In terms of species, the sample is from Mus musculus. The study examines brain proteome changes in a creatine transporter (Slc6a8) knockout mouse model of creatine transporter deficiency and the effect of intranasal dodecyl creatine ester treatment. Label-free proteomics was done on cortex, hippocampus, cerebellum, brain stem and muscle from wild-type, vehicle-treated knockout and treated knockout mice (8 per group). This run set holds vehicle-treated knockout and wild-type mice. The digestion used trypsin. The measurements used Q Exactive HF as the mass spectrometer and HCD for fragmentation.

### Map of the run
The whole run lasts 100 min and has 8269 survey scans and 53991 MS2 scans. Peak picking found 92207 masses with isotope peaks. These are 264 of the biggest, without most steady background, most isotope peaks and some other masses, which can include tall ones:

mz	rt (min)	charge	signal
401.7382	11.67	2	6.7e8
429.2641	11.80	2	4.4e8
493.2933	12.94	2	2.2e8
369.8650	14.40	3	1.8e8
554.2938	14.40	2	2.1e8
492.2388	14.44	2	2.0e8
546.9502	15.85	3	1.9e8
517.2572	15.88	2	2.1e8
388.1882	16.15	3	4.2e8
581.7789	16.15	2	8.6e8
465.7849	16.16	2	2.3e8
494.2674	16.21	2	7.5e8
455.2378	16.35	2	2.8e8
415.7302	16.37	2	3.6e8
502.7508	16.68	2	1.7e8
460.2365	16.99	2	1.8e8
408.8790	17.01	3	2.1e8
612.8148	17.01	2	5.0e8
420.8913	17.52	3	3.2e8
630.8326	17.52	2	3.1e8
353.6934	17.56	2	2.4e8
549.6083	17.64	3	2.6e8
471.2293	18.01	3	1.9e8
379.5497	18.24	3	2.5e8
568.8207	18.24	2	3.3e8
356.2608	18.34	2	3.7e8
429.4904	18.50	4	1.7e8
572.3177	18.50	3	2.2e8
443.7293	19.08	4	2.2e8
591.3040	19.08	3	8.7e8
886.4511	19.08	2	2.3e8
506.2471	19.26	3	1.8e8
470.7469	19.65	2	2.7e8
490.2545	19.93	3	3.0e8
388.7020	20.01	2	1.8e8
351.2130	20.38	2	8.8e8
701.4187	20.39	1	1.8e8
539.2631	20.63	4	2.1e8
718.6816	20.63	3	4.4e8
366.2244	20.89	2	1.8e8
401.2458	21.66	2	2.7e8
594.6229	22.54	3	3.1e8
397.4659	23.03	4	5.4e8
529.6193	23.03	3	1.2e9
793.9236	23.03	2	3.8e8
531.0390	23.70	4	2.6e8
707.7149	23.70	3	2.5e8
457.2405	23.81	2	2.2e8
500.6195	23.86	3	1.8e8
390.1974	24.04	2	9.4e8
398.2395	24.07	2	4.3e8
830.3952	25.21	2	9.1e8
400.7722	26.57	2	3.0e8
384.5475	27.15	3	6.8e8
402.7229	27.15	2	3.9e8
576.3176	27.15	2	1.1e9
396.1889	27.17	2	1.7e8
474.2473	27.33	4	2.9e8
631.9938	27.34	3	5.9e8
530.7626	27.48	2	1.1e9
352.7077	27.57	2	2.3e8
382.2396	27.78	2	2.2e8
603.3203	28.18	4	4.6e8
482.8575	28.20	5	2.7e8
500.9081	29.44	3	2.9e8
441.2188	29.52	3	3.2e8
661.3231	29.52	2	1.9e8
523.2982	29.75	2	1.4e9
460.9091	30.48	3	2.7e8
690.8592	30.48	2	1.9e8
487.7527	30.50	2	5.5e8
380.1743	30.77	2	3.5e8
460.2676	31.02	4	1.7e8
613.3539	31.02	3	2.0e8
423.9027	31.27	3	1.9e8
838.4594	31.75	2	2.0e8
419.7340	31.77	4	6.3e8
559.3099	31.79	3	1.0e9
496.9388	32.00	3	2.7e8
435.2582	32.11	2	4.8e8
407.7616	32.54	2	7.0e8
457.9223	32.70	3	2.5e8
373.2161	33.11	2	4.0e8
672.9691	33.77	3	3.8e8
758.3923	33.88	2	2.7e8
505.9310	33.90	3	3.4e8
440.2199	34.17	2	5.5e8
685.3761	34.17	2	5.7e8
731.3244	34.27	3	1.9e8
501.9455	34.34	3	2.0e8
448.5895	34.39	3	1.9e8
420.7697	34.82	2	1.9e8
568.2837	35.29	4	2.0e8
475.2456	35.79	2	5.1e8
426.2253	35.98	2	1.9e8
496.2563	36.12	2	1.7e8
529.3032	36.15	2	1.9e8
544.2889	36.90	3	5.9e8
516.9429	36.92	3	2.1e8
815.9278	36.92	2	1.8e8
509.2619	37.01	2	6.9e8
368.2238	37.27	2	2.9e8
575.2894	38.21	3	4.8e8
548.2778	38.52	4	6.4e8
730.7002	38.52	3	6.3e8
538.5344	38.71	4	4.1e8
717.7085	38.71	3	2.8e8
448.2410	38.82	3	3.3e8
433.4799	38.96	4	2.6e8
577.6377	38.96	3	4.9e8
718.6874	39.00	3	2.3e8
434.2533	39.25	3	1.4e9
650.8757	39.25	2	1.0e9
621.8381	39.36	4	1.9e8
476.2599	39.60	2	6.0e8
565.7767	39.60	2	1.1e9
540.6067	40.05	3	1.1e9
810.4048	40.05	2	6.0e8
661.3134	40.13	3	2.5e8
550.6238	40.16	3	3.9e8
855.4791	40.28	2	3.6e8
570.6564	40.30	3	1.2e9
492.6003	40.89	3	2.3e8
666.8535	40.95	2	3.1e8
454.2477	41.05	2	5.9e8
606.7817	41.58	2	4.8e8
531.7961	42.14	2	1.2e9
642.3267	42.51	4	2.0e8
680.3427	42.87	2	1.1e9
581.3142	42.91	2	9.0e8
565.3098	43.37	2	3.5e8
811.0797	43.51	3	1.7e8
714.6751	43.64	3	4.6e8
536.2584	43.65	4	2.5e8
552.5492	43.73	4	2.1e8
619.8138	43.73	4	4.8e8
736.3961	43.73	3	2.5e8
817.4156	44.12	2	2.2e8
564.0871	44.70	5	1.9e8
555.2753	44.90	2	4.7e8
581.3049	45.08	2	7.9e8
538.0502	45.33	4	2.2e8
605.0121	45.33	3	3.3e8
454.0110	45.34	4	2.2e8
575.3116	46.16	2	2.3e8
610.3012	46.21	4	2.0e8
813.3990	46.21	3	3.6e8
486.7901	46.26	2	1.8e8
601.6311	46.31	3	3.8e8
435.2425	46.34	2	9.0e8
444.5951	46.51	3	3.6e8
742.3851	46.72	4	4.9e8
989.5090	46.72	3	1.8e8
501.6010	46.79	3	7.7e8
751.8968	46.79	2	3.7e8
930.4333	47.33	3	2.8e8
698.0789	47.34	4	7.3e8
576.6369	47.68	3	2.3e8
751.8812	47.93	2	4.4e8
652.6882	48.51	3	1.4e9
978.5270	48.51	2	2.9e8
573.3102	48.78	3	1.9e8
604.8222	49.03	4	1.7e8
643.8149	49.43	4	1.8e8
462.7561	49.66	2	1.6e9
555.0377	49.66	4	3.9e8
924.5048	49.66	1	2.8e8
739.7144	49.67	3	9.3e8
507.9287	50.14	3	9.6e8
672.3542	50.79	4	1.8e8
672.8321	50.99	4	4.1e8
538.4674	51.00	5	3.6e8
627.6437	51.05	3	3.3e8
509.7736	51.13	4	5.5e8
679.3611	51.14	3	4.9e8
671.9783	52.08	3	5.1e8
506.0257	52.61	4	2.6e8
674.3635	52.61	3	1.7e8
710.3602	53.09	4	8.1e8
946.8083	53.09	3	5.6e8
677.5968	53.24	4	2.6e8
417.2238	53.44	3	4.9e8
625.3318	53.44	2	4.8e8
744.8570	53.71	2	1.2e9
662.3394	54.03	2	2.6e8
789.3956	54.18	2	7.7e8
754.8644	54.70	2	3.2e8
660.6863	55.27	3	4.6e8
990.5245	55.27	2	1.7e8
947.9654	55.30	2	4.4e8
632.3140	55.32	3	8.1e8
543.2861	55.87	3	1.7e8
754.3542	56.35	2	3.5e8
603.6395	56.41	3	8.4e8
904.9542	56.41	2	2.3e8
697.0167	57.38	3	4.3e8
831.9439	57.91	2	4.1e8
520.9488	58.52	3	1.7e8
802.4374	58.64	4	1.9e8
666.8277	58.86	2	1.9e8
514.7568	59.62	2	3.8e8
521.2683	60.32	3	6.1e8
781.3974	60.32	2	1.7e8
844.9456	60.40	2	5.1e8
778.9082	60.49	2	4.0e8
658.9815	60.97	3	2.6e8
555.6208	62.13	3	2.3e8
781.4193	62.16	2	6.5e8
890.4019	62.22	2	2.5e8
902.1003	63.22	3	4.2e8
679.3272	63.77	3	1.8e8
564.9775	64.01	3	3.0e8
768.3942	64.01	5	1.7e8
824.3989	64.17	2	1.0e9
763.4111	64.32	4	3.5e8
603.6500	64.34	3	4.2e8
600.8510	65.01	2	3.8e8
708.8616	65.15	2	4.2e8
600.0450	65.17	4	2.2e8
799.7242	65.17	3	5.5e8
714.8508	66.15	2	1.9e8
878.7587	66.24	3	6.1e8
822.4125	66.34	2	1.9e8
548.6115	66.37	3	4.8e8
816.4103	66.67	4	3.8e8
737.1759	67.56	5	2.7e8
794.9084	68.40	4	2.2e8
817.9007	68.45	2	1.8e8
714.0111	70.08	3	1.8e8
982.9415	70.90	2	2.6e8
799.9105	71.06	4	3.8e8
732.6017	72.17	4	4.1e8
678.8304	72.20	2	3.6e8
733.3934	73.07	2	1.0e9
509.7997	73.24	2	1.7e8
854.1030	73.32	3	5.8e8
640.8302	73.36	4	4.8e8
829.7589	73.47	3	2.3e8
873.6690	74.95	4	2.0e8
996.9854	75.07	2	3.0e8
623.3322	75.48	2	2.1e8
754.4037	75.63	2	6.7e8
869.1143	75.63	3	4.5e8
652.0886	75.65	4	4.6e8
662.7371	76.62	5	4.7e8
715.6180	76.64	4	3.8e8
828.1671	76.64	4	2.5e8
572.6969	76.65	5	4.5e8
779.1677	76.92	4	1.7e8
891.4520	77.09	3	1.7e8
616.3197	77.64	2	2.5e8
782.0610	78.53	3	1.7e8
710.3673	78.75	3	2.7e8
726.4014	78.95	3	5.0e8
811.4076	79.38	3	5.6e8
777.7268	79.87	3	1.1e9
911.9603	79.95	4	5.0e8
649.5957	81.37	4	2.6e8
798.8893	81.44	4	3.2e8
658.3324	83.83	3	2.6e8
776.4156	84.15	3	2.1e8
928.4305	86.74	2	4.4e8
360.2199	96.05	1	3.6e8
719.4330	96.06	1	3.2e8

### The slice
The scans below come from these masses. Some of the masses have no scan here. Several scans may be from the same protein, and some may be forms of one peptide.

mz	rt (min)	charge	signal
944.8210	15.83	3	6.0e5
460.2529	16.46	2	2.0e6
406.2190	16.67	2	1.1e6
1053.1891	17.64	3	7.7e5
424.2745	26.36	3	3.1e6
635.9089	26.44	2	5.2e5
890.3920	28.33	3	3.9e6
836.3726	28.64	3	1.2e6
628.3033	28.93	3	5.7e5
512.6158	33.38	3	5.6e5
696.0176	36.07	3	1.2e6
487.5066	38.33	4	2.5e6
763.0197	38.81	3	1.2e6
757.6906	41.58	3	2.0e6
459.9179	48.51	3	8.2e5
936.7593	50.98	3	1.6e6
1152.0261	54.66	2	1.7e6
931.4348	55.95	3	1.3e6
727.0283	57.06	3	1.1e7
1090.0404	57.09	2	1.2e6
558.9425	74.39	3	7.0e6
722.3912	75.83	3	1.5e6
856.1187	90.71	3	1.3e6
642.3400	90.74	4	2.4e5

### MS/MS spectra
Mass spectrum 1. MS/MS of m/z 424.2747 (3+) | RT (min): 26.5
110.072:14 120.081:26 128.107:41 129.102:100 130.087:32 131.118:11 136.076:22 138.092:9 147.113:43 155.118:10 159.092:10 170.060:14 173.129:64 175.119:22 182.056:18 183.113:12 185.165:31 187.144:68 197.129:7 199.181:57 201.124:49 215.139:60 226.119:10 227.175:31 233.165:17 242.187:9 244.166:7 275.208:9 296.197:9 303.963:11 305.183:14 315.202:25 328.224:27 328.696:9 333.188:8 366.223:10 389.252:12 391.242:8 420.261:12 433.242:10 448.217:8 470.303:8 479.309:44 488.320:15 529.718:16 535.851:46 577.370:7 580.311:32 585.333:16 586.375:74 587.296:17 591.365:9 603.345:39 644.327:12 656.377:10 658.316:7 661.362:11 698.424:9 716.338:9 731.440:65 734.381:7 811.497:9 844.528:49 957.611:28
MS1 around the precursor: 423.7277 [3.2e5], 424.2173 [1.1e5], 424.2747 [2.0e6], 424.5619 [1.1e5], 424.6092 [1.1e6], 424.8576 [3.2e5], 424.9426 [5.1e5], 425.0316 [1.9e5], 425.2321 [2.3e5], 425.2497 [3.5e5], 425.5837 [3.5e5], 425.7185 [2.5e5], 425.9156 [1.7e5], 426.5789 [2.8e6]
Assignment: VTLLIKDVNKK (prob. 0.99)
Source protein: Myotilin (Myot, Q9JIF9)
Fragment ions: y1 at 147.113 | y2 at 275.208 | y3 at 389.252 | y4 at 488.320 | y5 at 603.345 | y6 at 731.440 | y6²⁺ at 366.223 | y7 at 844.528 | y8 at 957.611 | y8²⁺ at 479.309 | y9²⁺ at 535.851 | y10²⁺ at 586.375 | b2 at 201.124 | y1-H2O at 129.102 | y1-NH3 at 130.087 | y5-H2O at 585.333 | y8-H2O²⁺ at 470.303 | y10-H2O²⁺ at 577.370 | b2-H2O at 183.113 | b3-H2O at 296.197 | a2 at 173.129 | int. TL-CO at 187.144 | int. TL-H2O at 197.129 | int. LL-CO at 199.181 | int. TL at 215.139 | int. LL at 227.175 | int. IK at 242.187 | int. TLL at 328.224

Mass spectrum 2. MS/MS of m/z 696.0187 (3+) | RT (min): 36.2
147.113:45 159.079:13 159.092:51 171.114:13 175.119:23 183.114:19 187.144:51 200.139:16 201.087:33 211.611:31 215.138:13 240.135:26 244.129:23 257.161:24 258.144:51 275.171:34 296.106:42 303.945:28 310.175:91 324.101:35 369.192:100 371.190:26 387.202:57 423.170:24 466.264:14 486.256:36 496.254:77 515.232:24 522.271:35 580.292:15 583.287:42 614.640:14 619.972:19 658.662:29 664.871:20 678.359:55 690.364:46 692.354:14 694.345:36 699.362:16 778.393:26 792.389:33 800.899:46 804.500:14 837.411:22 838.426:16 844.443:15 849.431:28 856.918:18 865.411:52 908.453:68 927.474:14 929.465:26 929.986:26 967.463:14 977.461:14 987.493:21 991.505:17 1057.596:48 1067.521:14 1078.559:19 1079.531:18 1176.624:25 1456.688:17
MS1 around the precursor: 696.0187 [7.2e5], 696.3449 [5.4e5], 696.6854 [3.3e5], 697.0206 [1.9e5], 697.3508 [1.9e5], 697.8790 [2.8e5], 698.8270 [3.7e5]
Assignment: LDKENVLDRAEQAEAEQK (prob. 0.90)
Source protein: Tropomyosin alpha-3 chain (Tpm3, P21107)
Fragment ions: y1 at 147.113 | y2 at 275.171 | y10²⁺ at 580.292 | y12²⁺ at 694.345 | y14²⁺ at 800.899 | y15²⁺ at 865.411 | y16²⁺ at 929.465 | b4 at 486.256 | b6 at 699.362 | b8 at 927.474 | y2-H2O at 257.161 | y2-NH3 at 258.144 | y14-NH3²⁺ at 792.389 | y15-NH3²⁺ at 856.918

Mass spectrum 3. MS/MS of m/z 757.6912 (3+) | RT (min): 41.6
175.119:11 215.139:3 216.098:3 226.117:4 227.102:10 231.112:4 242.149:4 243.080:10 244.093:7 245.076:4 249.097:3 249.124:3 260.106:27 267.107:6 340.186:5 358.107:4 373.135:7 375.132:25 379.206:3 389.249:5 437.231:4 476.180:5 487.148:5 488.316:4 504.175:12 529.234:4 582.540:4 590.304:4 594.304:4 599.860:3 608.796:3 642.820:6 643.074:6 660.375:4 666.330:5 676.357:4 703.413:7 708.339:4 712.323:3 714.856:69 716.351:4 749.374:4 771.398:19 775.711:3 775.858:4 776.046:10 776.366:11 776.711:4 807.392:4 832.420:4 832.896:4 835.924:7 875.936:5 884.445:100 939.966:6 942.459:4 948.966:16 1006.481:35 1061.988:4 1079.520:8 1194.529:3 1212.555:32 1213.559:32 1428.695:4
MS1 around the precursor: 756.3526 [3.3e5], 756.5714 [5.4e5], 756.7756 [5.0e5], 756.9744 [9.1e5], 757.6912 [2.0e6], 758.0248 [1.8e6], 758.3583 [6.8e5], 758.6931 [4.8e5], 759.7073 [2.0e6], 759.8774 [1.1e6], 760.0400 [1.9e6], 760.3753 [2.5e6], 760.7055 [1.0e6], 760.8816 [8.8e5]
Assignment: MQDEPELPGSPEATETRVER (prob. 0.99)
Source protein: Junctional sarcoplasmic reticulum protein 1 (Jsrp1, Q3MI48)
Fragment ions: y1 at 175.119 | y5 at 660.375 | y10²⁺ at 594.304 | y12²⁺ at 666.330 | y13 at 1428.695 | y13²⁺ at 714.856 | y14²⁺ at 771.398 | y15²⁺ at 835.924 | y16²⁺ at 884.445 | y17²⁺ at 948.966 | y18²⁺ at 1006.481 | b2 at 260.106 | b3 at 375.132 | b4 at 504.175 | y16-NH3²⁺ at 875.936 | y17-H2O²⁺ at 939.966 | y19-NH3²⁺ at 1061.988 | b2-NH3 at 243.080 | b3-NH3 at 358.107 | b4-NH3 at 487.148 | a4 at 476.180 | int. QD-CO at 216.098 | int. EP at 227.102 | int. QD at 244.093 | int. DE at 245.076 | int. PEL at 340.186 | int. QDE at 373.135

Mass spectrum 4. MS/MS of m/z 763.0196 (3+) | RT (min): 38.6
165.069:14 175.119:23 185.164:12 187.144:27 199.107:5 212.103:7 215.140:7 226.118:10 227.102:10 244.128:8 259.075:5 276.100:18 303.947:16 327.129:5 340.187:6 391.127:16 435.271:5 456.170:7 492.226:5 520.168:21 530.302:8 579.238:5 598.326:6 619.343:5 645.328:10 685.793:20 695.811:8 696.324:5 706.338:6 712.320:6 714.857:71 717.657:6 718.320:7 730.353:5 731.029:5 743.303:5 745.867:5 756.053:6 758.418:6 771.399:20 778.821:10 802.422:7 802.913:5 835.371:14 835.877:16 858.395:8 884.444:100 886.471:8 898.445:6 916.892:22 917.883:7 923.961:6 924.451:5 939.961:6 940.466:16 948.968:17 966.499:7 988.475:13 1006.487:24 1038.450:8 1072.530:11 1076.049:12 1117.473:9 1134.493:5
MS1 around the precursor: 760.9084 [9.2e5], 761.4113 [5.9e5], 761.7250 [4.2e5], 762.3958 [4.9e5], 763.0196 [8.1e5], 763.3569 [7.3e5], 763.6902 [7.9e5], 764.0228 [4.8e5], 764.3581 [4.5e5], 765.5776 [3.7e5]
Relative to scan 3, the neutral mass is about 15.99 Da heavier. The peaks in common include that scan's y1, y13²⁺, y14²⁺, y16²⁺, y17²⁺ and y18²⁺. Shifted by that mass: scan 3's b3 to 391.127, b4 to 520.168.
Assignment: M[Oxidation]QDEPELPGSPEATETRVER (prob. 0.90)
Source protein: Junctional sarcoplasmic reticulum protein 1 (Jsrp1, Q3MI48)
Fragment ions: y1 at 175.119 | y13²⁺ at 714.857 | y14²⁺ at 771.399 | y16²⁺ at 884.444 | y17²⁺ at 948.968 | y18²⁺ at 1006.487 | b2 at 276.100 | b3 at 391.127 | b4 at 520.168 | y9-H2O at 1072.530 | y13-NH3²⁺ at 706.338 | y17-H2O²⁺ at 939.961 | b2-CH4SO at 212.103 | b2-NH3 at 259.075 | b3-CH4SO at 327.129 | b4-CH4SO at 456.170 | int. EP-CO at 199.107 | int. EP at 227.102 | int. PEL at 340.187

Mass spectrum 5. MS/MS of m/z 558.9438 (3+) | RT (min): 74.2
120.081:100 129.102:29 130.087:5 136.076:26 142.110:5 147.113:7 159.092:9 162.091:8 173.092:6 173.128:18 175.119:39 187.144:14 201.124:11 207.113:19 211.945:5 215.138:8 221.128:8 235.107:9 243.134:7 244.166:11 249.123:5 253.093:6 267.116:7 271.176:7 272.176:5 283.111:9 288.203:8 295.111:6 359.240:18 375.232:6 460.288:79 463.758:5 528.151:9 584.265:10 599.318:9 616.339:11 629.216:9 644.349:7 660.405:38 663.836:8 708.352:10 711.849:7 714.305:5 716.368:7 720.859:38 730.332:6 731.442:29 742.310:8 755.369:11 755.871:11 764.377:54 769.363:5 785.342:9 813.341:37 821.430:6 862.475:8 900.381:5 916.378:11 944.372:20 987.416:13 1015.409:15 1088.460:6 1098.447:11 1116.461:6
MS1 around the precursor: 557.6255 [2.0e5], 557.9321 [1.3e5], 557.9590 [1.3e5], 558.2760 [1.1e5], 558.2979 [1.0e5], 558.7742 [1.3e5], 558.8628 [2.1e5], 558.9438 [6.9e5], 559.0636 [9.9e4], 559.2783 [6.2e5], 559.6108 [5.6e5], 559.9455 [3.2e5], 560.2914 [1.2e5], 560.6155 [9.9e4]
Assignment: unknown

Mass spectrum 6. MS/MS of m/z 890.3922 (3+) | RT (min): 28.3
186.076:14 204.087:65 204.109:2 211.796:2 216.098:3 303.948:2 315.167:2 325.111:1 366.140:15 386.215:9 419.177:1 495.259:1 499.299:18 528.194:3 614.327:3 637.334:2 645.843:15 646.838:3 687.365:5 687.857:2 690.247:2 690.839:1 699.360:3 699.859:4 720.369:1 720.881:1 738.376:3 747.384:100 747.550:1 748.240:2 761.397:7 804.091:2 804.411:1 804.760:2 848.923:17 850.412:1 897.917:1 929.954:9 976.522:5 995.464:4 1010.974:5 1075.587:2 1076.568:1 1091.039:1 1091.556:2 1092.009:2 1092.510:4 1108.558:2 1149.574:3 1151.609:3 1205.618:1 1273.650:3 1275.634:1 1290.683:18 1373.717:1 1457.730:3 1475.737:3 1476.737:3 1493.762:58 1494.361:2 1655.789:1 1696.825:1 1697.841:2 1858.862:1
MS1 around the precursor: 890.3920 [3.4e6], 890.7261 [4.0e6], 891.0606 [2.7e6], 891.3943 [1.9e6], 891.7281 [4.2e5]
Assignment: TN[Glycan:HexNAc2Hex6]VSKFDLPNR (prob. 0.90)
Source protein: Sarcalumenin (Srl, Q7TQ48)
Fragment ions: y3 at 386.215 | y4 at 499.299 | y5 at 614.327 | y6 at 761.397 | y8 at 976.522 | y9 at 1075.587 | b2 at 216.098 | b3 at 315.167 | HexNAc-H2O at 186.076 | HexNAc at 204.087 | HexHexNAc at 366.140 | Hex2HexNAc at 528.194 | Y0²⁺ at 645.843 | Y1²⁺ at 747.384 | Y2²⁺ at 848.923 | Y3²⁺ at 929.954 | Y4²⁺ at 1010.974 | Y5²⁺ at 1092.009 | Y0 at 1290.683 | Y1 at 1493.762 | Y2 at 1696.825 | Y5²⁺ isotope at 1092.510 | Y2 isotope at 1697.841

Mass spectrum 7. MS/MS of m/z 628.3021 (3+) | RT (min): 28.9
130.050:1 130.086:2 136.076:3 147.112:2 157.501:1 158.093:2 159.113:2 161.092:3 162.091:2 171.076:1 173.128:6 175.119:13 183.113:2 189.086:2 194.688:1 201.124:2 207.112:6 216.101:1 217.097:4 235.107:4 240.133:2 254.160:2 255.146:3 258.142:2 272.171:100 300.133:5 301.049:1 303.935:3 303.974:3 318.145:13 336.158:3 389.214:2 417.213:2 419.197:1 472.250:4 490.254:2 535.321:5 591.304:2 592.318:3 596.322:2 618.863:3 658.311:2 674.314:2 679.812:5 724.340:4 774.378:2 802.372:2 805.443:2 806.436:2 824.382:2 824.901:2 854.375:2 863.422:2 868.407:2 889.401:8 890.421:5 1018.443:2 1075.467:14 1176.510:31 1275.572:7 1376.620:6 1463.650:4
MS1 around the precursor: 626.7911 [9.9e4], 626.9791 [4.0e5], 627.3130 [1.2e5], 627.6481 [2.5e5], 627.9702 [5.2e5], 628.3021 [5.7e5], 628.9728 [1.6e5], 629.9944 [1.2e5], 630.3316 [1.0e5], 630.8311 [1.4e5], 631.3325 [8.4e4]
Assignment: no reliable match

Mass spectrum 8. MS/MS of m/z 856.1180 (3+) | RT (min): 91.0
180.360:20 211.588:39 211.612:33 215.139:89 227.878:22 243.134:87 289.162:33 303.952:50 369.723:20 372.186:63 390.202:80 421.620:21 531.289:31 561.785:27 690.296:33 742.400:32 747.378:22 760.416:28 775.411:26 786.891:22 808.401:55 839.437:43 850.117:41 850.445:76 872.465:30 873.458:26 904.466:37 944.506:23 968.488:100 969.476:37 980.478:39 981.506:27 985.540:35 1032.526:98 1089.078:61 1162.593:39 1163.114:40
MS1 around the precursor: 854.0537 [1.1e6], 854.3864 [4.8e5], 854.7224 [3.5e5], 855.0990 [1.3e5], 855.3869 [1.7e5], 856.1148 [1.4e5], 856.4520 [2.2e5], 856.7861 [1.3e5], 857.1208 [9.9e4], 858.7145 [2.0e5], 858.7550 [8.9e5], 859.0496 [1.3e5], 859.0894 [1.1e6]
Assignment: ELFLKEEISLLEDLNQVIENR and a sodium ion in place of a proton (+21.982 Da), position not fixed by the fragments (prob. 0.90)
Source protein: Sarcalumenin (Srl, Q7TQ48)
Fragment ions: y2 at 289.162 | y4 at 531.289 | y7 at 872.465 | y8 at 985.540 | y9²⁺ at 561.785 | y14²⁺ at 839.437 | y16²⁺ at 968.488 | y17²⁺ at 1032.526 | y18²⁺ at 1089.078 | y19²⁺ at 1162.593 | y19³⁺ at 775.411 | b2 at 243.134 | b3 at 390.202 | b6 at 760.416 | b3-H2O at 372.186 | b6-H2O at 742.400 | a2 at 215.139 | precursor-H2O³⁺ at 850.117 | precursor-NH3³⁺ at 850.445

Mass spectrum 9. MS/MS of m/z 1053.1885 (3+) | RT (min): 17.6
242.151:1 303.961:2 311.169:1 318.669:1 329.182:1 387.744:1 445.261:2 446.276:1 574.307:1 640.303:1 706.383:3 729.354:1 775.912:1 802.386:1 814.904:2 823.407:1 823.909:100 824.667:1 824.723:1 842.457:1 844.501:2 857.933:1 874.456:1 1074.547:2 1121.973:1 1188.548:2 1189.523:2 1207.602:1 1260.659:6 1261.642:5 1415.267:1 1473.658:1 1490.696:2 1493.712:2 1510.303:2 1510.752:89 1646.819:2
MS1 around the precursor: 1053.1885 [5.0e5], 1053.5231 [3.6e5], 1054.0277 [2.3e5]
Assignment: unidentified

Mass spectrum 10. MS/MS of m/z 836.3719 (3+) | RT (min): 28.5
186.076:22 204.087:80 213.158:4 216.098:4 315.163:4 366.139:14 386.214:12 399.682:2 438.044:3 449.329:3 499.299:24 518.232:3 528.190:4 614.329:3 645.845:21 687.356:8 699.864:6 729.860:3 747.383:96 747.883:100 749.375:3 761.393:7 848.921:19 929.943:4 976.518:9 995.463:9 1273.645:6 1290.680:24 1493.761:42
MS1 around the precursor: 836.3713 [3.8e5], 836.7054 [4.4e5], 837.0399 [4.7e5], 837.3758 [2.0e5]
Assignment: TN[Glycan:HexNAc2Hex5]VSKFDLPNR (prob. 0.90)
Source protein: Sarcalumenin (Srl, Q7TQ48)
Fragment ions: y3 at 386.214 | y4 at 499.299 | y5 at 614.329 | y6 at 761.393 | y8 at 976.518 | b2 at 216.098 | b3 at 315.163 | HexNAc-H2O at 186.076 | HexNAc at 204.087 | HexHexNAc at 366.139 | Hex2HexNAc at 528.190 | Y0²⁺ at 645.845 | Y1²⁺ at 747.383 | Y2²⁺ at 848.921 | Y3²⁺ at 929.943 | Y0 at 1290.680 | Y1 at 1493.761 | Y1²⁺ isotope at 747.883

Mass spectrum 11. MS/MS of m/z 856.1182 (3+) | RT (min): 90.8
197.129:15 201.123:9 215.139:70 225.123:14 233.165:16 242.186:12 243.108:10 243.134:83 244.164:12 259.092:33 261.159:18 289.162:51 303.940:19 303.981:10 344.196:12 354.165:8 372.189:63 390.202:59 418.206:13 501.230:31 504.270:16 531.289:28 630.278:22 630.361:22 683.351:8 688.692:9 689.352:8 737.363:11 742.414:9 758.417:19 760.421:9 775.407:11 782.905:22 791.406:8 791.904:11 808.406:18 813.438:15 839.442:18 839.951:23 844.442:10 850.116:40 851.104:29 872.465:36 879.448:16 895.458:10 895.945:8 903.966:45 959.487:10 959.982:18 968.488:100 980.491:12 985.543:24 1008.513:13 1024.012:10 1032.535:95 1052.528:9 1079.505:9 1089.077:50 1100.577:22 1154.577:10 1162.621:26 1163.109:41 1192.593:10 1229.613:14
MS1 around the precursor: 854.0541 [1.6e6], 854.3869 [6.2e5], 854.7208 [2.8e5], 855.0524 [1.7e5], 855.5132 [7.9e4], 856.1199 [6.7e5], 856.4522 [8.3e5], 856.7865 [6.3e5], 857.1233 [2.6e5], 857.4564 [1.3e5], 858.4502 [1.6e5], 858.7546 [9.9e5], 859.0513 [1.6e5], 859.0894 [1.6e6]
The same precursor as scan 8 and at about the same time. A modification may sit on another residue here, which would move the fragments between the two sites. Shared peaks include scan 8's y4, y7, y8, y14²⁺, y16²⁺, y17²⁺, y18²⁺ and y19³⁺.
Assignment: ELFLKEEISLLEDLNQVIENR with a sodium ion in place of a proton (+21.982 Da) (unlocalised) (prob. 0.90)
Source protein: Sarcalumenin (Srl, Q7TQ48)
Fragment ions: y2 at 289.162 | y3 at 418.206 | y4 at 531.289 | y5 at 630.361 | y6 at 758.417 | y7 at 872.465 | y8 at 985.543 | y9 at 1100.577 | y13²⁺ at 782.905 | y14²⁺ at 839.442 | y15²⁺ at 903.966 | y16²⁺ at 968.488 | y17²⁺ at 1032.535 | y18²⁺ at 1089.077 | y19²⁺ at 1162.621 | y19³⁺ at 775.407 | b2 at 243.134 | b3 at 390.202 | b6 at 760.421 | b13²⁺ at 791.406 | y15-NH3²⁺ at 895.458 | y16-H2O²⁺ at 959.487 | y17-NH3²⁺ at 1024.012 | b2-H2O at 225.123 | b3-H2O at 372.189 | b6-H2O at 742.414 | a2 at 215.139 | precursor-H2O³⁺ at 850.116 | int. IS at 201.123 | int. LF-CO at 233.165 | int. LK at 242.186 | int. NQ at 243.108 | int. EE at 259.092 | int. LF at 261.159 | b13²⁺ isotope at 791.904 | y14²⁺ isotope at 839.951 | y16-H2O²⁺ isotope at 959.982

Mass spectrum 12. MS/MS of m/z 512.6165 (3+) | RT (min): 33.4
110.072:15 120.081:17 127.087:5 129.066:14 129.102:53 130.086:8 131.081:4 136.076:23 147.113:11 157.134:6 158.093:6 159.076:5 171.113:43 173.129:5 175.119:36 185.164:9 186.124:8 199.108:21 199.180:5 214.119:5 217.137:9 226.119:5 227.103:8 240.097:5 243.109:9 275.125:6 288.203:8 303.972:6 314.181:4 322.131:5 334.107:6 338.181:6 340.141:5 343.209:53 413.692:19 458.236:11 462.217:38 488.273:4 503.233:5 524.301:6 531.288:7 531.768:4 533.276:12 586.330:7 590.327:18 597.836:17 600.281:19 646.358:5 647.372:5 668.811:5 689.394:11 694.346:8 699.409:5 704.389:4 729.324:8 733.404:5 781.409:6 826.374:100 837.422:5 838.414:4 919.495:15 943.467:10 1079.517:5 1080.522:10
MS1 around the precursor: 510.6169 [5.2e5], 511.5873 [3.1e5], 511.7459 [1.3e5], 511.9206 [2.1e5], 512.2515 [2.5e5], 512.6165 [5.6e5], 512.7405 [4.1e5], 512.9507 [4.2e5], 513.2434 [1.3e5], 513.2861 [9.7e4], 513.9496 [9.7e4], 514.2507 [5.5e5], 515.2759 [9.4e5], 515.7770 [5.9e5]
Assignment: GANVFKGYLKDPAR (prob. 0.99)
Source protein: Long-chain-fatty-acid--CoA ligase 1 (Acsl1, P41216)
Fragment ions: y1 at 175.119 | y3 at 343.209 | y4 at 458.236 | y5 at 586.330 | y6 at 699.409 | y8 at 919.495 | y9²⁺ at 524.301 | y10²⁺ at 597.836 | y11²⁺ at 647.372 | y12²⁺ at 704.389 | b2 at 129.066 | b3 at 243.109 | b8 at 837.422 | y1-NH3 at 158.093 | b10-NH3²⁺ at 531.288 | Imm-F at 120.081 | Imm-Y at 136.076

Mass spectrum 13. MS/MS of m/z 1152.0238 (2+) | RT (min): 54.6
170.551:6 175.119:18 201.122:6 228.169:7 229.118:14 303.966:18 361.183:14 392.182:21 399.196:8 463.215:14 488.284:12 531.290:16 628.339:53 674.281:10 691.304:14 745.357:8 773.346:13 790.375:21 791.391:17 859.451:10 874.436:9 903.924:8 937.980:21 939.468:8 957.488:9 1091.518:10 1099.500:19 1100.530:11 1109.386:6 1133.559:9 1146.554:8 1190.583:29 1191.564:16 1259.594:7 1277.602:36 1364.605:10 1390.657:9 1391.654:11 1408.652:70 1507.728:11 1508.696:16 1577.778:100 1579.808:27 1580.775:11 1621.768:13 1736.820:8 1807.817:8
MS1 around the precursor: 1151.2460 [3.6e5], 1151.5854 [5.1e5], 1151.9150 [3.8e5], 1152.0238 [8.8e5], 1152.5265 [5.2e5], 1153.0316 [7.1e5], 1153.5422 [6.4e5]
Assignment: unidentified

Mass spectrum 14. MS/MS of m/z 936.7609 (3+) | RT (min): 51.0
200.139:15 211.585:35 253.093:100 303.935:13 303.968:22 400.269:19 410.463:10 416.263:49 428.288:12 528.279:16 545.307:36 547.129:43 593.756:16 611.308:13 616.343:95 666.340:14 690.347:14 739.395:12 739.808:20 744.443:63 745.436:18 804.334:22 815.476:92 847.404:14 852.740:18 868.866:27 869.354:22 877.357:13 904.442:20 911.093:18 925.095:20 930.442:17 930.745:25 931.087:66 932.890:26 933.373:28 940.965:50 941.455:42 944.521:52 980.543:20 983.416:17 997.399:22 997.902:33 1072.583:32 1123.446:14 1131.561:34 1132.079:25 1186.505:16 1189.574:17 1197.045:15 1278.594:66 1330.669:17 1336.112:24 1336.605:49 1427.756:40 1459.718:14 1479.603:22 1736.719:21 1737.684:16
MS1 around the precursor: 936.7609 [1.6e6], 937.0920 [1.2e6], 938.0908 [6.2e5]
Assignment: HDC[Carbamidomethyl]DLLREQYEEEM[Oxidation]EAKAELQR (prob. 0.90)
Source protein: Myosin-6 (Myh6, Q02566)
Fragment ions: y3 at 416.263 | y4 at 545.307 | y5 at 616.343 | y6 at 744.443 | y7 at 815.476 | y8 at 944.521 | y20²⁺ at 1278.594 | y21²⁺ at 1336.112 | b2 at 253.093 | b14²⁺ at 932.890 | b15²⁺ at 997.399 | y4-NH3 at 528.279 | y19-H2O²⁺ at 1189.574 | precursor-NH3³⁺ at 931.087 | int. AK at 200.139 | b15²⁺ isotope at 997.902 | y21²⁺ isotope at 1336.605

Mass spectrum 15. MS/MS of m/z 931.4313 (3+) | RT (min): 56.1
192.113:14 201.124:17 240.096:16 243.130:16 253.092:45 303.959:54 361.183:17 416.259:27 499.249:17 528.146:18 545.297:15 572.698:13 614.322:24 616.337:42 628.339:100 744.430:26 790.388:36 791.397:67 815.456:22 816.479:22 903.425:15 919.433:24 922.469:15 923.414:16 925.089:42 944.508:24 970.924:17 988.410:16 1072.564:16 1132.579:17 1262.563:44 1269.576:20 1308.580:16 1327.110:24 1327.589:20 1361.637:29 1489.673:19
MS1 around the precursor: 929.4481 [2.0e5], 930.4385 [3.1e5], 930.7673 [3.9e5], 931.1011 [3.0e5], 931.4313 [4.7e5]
Against scan 14, the neutral mass is about 15.99 Da lighter. Recurring here: scan 14's b2, y3, y4, y5, y6 and y8.
Assignment: HDC[Carbamidomethyl]DLLREQYEEEMEAKAELQR (prob. 0.90)
Source protein: Myosin-6 (Myh6, Q02566)
Fragment ions: y3 at 416.259 | y4 at 545.297 | y5 at 616.337 | y6 at 744.430 | y8 at 944.508 | b2 at 253.092 | b4 at 528.146
Likely interfering peptide: LEQQVDDLEGSLEQEK, charge 2, m/z 930.45; its peaks: b2 at 243.130 | b4 at 499.249 | y7 at 790.388 | y8 at 919.433 | y11 at 1262.563 | y12 at 1361.637

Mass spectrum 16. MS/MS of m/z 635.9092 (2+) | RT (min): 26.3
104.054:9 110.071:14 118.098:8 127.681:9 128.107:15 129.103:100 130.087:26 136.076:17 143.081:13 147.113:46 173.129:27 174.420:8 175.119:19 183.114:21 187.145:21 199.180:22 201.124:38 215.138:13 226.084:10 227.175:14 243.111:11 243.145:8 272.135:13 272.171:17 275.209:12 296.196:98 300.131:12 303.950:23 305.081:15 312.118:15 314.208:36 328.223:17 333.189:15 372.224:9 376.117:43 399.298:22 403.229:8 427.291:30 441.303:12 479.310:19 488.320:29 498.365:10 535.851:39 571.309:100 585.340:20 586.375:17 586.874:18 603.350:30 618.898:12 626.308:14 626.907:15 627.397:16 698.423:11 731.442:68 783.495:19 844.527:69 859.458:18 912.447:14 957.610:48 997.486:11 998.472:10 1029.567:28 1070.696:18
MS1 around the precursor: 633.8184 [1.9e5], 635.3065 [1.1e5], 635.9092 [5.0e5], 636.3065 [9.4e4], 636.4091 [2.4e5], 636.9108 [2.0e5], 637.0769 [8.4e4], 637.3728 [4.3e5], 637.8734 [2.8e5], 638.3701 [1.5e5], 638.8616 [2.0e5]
Same neutral mass as scan 1, in a different charge state and at about the same time. Recurring here: that scan's y4, y5, y6, y7, y8, y8²⁺, y9²⁺ and y10²⁺.
Assignment: VTLLIKDVNKK (prob. 0.99)
Source protein: Myotilin (Myot, Q9JIF9)
Fragment ions: y1 at 147.113 | y2 at 275.209 | y4 at 488.320 | y5 at 603.350 | y6 at 731.442 | y7 at 844.527 | y8 at 957.610 | y8²⁺ at 479.310 | y9 at 1070.696 | y9²⁺ at 535.851 | y10²⁺ at 586.375 | b2 at 201.124 | b3 at 314.208 | b4 at 427.291 | b7 at 783.495 | y1-H2O at 129.103 | y1-NH3 at 130.087 | y3-NH3 at 372.224 | y5-H2O at 585.340 | b2-H2O at 183.114 | b3-H2O at 296.196 | a2 at 173.129 | a4 at 399.298 | precursor-H2O²⁺ at 626.907 | precursor-NH3²⁺ at 627.397 | int. TL-CO at 187.145 | int. LL-CO at 199.180 | int. TL at 215.138 | int. LL at 227.175 | int. NK at 243.145 | int. TLL at 328.223 | y10²⁺ isotope at 586.874

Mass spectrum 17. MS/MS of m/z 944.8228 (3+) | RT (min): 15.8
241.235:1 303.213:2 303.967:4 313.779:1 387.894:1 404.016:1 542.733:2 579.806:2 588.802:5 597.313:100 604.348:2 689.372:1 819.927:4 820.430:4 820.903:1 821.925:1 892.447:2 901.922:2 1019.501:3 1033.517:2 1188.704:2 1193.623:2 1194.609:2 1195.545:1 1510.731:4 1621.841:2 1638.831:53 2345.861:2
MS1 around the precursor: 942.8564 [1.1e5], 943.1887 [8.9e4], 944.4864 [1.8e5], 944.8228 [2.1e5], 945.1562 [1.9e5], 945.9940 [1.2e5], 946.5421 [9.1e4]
Assignment: no reliable match

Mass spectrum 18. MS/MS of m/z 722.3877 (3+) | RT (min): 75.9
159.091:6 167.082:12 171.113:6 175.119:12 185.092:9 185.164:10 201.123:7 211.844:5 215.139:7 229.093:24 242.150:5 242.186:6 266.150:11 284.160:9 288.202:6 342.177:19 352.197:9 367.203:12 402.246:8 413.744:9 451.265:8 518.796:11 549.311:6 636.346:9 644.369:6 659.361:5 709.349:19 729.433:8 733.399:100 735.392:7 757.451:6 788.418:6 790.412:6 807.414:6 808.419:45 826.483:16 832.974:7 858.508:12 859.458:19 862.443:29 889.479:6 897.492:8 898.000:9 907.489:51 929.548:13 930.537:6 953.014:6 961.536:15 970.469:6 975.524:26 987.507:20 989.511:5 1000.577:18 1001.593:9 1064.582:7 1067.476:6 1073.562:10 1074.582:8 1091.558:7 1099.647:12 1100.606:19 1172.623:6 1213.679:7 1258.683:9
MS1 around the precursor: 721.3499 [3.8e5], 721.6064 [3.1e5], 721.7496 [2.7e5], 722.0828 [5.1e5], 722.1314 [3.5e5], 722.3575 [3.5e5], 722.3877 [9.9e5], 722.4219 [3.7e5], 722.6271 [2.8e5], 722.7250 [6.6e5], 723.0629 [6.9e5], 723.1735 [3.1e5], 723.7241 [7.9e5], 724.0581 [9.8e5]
Assignment: TLHVEEVVPSVIEPSFGLGR (prob. 0.90)
Source protein: Glycine--tRNA ligase (Gars1, Q9CZD3)
Fragment ions: y1 at 175.119 | y4 at 402.246 | y5 at 549.311 | y6 at 636.346 | y7 at 733.399 | y7²⁺ at 367.203 | y8 at 862.443 | y9 at 975.524 | y10 at 1074.582 | y12 at 1258.683 | b2 at 215.139 | b3 at 352.197 | b4 at 451.265 | b6 at 709.349 | b7 at 808.419 | b8 at 907.489 | b10 at 1091.558 | b7-H2O at 790.412 | b8-H2O at 889.479 | b10-H2O at 1073.562 | b11-H2O at 1172.623 | int. PS-H2O at 167.082 | int. GL at 171.113 | int. PS at 185.092 | int. VPS-H2O at 266.150 | int. VPS at 284.160
Likely interfering peptide: NNLLQAELEELR, charge 2, m/z 721.39; its peaks: b2 at 229.093 | y2 at 288.202 | b3 at 342.177 | y6 at 788.418 | y7 at 859.458 | y8 at 987.507 | y10 at 1213.679

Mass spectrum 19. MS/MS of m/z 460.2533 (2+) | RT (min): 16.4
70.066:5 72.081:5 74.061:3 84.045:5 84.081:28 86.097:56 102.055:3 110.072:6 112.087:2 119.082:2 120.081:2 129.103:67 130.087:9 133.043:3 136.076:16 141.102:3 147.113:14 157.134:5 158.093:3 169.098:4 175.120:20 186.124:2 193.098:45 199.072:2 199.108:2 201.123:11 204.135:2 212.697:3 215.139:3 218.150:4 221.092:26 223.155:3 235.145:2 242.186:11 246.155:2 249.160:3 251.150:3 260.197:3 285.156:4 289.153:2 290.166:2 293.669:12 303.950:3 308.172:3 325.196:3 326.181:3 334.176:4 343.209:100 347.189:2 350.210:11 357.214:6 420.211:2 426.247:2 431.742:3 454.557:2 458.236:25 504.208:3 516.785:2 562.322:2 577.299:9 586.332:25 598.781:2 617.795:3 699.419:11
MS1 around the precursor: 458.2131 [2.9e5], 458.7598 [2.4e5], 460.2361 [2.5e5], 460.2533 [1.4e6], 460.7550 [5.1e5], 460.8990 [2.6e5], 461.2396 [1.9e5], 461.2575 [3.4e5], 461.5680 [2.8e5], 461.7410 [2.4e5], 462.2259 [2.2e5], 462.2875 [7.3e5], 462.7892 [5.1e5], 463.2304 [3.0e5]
Against scan 12, the neutral mass is about 616.34 Da lighter. Recurring here: scan 12's y1, y3, y4, y5 and y6. Shifted by that mass: scan 12's b8 to 221.092 (b2 here).
Assignment: GYLKDPAR (prob. 0.99)
Source protein: Long-chain-fatty-acid--CoA ligase 1 (Acsl1, P41216)
Fragment ions: y1 at 175.120 | y2 at 246.155 | y3 at 343.209 | y4 at 458.236 | y5 at 586.332 | y5²⁺ at 293.669 | y6 at 699.419 | y6²⁺ at 350.210 | y7²⁺ at 431.742 | b2 at 221.092 | b3 at 334.176 | b5 at 577.299 | b5²⁺ at 289.153 | y1-NH3 at 158.093 | y3-H2O at 325.196 | y3-NH3 at 326.181 | y5-NH3²⁺ at 285.156 | a2 at 193.098 | int. PA-CO at 141.102 | int. PA at 169.098 | int. LK at 242.186 | int. LKD at 357.214 | Imm-P at 70.066 | Imm-K-NH3 at 84.081 | Imm-L/I at 86.097 | Imm-R-NH3 at 112.087 | Imm-Y at 136.076

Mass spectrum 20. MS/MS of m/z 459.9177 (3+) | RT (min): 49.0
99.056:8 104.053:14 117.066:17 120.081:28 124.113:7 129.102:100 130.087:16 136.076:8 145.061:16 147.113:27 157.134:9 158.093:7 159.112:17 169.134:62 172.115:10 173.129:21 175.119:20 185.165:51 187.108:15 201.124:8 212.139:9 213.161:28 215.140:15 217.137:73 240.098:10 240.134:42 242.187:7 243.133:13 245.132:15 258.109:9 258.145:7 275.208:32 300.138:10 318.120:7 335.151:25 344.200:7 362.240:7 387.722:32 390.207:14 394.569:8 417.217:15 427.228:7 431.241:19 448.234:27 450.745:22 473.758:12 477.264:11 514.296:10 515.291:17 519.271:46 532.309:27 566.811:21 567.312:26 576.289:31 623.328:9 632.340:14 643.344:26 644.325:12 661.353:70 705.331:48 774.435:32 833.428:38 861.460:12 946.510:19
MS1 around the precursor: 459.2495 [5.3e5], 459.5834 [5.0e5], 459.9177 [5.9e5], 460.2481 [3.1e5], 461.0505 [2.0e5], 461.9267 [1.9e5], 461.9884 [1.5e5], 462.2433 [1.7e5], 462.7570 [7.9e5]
Assignment: none found
Several fragments fit a peptide of similar m/z: IMSVIKEWGTGR, charge 3, m/z 459.58; its peaks: y1 at 175.119 | b2 at 245.132 | y4 at 390.207 | y5 at 576.289 | y6 at 705.331 | y7 at 833.428 | y8 at 946.510

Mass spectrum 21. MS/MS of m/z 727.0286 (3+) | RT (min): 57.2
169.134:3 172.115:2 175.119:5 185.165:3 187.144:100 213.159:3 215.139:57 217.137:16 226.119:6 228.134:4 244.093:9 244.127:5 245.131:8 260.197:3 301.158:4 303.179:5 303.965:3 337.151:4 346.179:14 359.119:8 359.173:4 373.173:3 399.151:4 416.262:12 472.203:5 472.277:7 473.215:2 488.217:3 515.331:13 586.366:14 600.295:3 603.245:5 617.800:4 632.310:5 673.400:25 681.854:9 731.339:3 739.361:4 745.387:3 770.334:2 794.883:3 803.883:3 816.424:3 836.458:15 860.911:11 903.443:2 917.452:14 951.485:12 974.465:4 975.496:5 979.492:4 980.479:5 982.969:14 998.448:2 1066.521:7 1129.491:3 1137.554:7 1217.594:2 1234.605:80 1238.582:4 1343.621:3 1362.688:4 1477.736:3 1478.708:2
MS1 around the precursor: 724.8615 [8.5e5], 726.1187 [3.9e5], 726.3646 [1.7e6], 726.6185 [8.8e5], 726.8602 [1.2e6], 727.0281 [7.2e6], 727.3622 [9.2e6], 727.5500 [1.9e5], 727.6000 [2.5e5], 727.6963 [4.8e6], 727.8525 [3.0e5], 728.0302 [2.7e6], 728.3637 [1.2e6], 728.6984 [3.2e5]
Assignment: TLMLNEDKPADDYSAVLQR (prob. 0.99)
Source protein: Sarcalumenin (Srl, Q7TQ48)
Fragment ions: y1 at 175.119 | y2 at 303.179 | y3 at 416.262 | y4 at 515.331 | y5 at 586.366 | y6 at 673.400 | y7 at 836.458 | y8 at 951.485 | y9 at 1066.521 | y10 at 1137.554 | y11 at 1234.605 | y11²⁺ at 617.800 | y12 at 1362.688 | y12²⁺ at 681.854 | y13 at 1477.736 | y13²⁺ at 739.361 | y14²⁺ at 803.883 | y15²⁺ at 860.911 | y16²⁺ at 917.452 | y17²⁺ at 982.969 | b2 at 215.139 | b3 at 346.179 | b12 at 1343.621 | y11-NH3 at 1217.594 | y14-H2O²⁺ at 794.883 | y17-NH3²⁺ at 974.465 | a2 at 187.144 | int. VL-CO at 185.165 | int. VL at 213.159 | int. LM-CO at 217.137 | int. LN at 228.134 | int. NE at 244.093 | int. DK at 244.127 | int. LM at 245.131 | int. NED at 359.119 | int. MLN at 359.173 | int. EDK at 373.173 | int. PADD at 399.151 | int. LNED at 472.203 | int. MLNE at 488.217
Likely interfering peptide: TIEEYAIC[Carbamidomethyl]PDLK, charge 2, m/z 726.36; its peaks: y2 at 260.197 | y4 at 472.277 | y5 at 632.310 | y6 at 745.387 | y7 at 816.424 | y8 at 979.492

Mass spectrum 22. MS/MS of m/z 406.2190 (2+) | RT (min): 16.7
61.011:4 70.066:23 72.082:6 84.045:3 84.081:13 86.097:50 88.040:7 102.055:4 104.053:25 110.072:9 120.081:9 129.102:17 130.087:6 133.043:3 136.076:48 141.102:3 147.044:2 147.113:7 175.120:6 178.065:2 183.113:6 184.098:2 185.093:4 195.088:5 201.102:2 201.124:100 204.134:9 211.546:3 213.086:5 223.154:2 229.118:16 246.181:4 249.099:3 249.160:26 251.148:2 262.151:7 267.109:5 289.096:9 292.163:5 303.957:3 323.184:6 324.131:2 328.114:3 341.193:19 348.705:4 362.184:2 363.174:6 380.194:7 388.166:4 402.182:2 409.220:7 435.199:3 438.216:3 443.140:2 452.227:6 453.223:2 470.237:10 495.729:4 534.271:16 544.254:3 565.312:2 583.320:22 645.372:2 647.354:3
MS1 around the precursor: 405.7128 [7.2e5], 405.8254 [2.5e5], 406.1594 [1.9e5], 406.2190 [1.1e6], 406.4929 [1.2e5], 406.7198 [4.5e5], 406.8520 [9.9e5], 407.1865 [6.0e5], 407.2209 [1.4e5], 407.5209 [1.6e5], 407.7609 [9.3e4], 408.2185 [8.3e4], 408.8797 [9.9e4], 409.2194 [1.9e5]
Assignment: DLLEHGK (prob. 0.99)
Source protein: Junctional sarcoplasmic reticulum protein 1 (Jsrp1, Q3MI48)
Fragment ions: y1 at 147.113 | y2 at 204.134 | y3 at 341.193 | y4 at 470.237 | y5 at 583.320 | y5²⁺ at 292.163 | y6²⁺ at 348.705 | b2 at 229.118 | y1-H2O at 129.102 | y1-NH3 at 130.087 | y3-H2O at 323.184 | y4-H2O at 452.227 | y5-H2O at 565.312 | a1 at 88.040 | a2 at 201.124 | int. HG at 195.088 | int. EH-H2O at 249.099 | int. EH at 267.109 | int. EHG at 324.131 | int. LEH-H2O at 362.184 | int. LEH at 380.194 | Imm-E-H2O at 84.045 | Imm-K-NH3 at 84.081 | Imm-L/I at 86.097 | Imm-E at 102.055 | Imm-H at 110.072

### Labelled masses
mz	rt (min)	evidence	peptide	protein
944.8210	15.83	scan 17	unlabelled	-
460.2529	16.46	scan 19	GYLKDPAR	Acsl1
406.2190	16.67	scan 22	DLLEHGK	Jsrp1
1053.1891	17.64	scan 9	unlabelled	-
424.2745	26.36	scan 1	VTLLIKDVNKK	Myot
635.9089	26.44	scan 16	VTLLIKDVNKK	Myot
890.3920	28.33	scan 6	TN[Glycan:HexNAc2Hex6]VSKFDLPNR	Srl
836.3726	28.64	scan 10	TN[Glycan:HexNAc2Hex5]VSKFDLPNR	Srl
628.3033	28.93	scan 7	unlabelled	-
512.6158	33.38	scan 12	GANVFKGYLKDPAR	Acsl1
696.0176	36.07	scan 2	LDKENVLDRAEQAEAEQK	Tpm3
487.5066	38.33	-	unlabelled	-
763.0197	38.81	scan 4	M[Oxidation]QDEPELPGSPEATETRVER	Jsrp1
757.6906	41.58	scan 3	MQDEPELPGSPEATETRVER	Jsrp1
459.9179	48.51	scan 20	unlabelled	-
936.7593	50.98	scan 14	HDC[Carbamidomethyl]DLLREQYEEEM[Oxidation]EAKAELQR	Myh6
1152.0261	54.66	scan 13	unlabelled	-
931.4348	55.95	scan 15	HDC[Carbamidomethyl]DLLREQYEEEMEAKAELQR	Myh6
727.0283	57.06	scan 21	TLMLNEDKPADDYSAVLQR	Srl
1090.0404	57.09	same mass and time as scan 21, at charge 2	TLMLNEDKPADDYSAVLQR	Srl
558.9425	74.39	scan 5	unlabelled	-
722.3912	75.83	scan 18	TLHVEEVVPSVIEPSFGLGR	Gars1
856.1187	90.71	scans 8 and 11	ELFLKEEISLLEDLNQVIENR and a sodium ion in place of a proton (+21.982 Da), position not fixed by the fragments	Srl
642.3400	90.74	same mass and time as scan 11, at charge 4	ELFLKEEISLLEDLNQVIENR and a sodium ion in place of a proton (+21.982 Da), position not fixed by the fragments	Srl

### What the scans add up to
- Scans 3, 4 and 22: 2 peptides of Junctional sarcoplasmic reticulum protein 1 (Jsrp1, Q3MI48). These scans cover residues 201-220 and 301-307 of its 332 residues.
- Scans 6, 8, 10, 11 and 21: 3 peptides of Sarcalumenin (Srl, Q7TQ48). These scans cover residues 40-58, 304-324 and 387-397 of its 472 residues.
- Scans 12 and 19: 2 peptides of Long-chain-fatty-acid--CoA ligase 1 (Acsl1, P41216). These scans cover residues 513-526 of its 699 residues.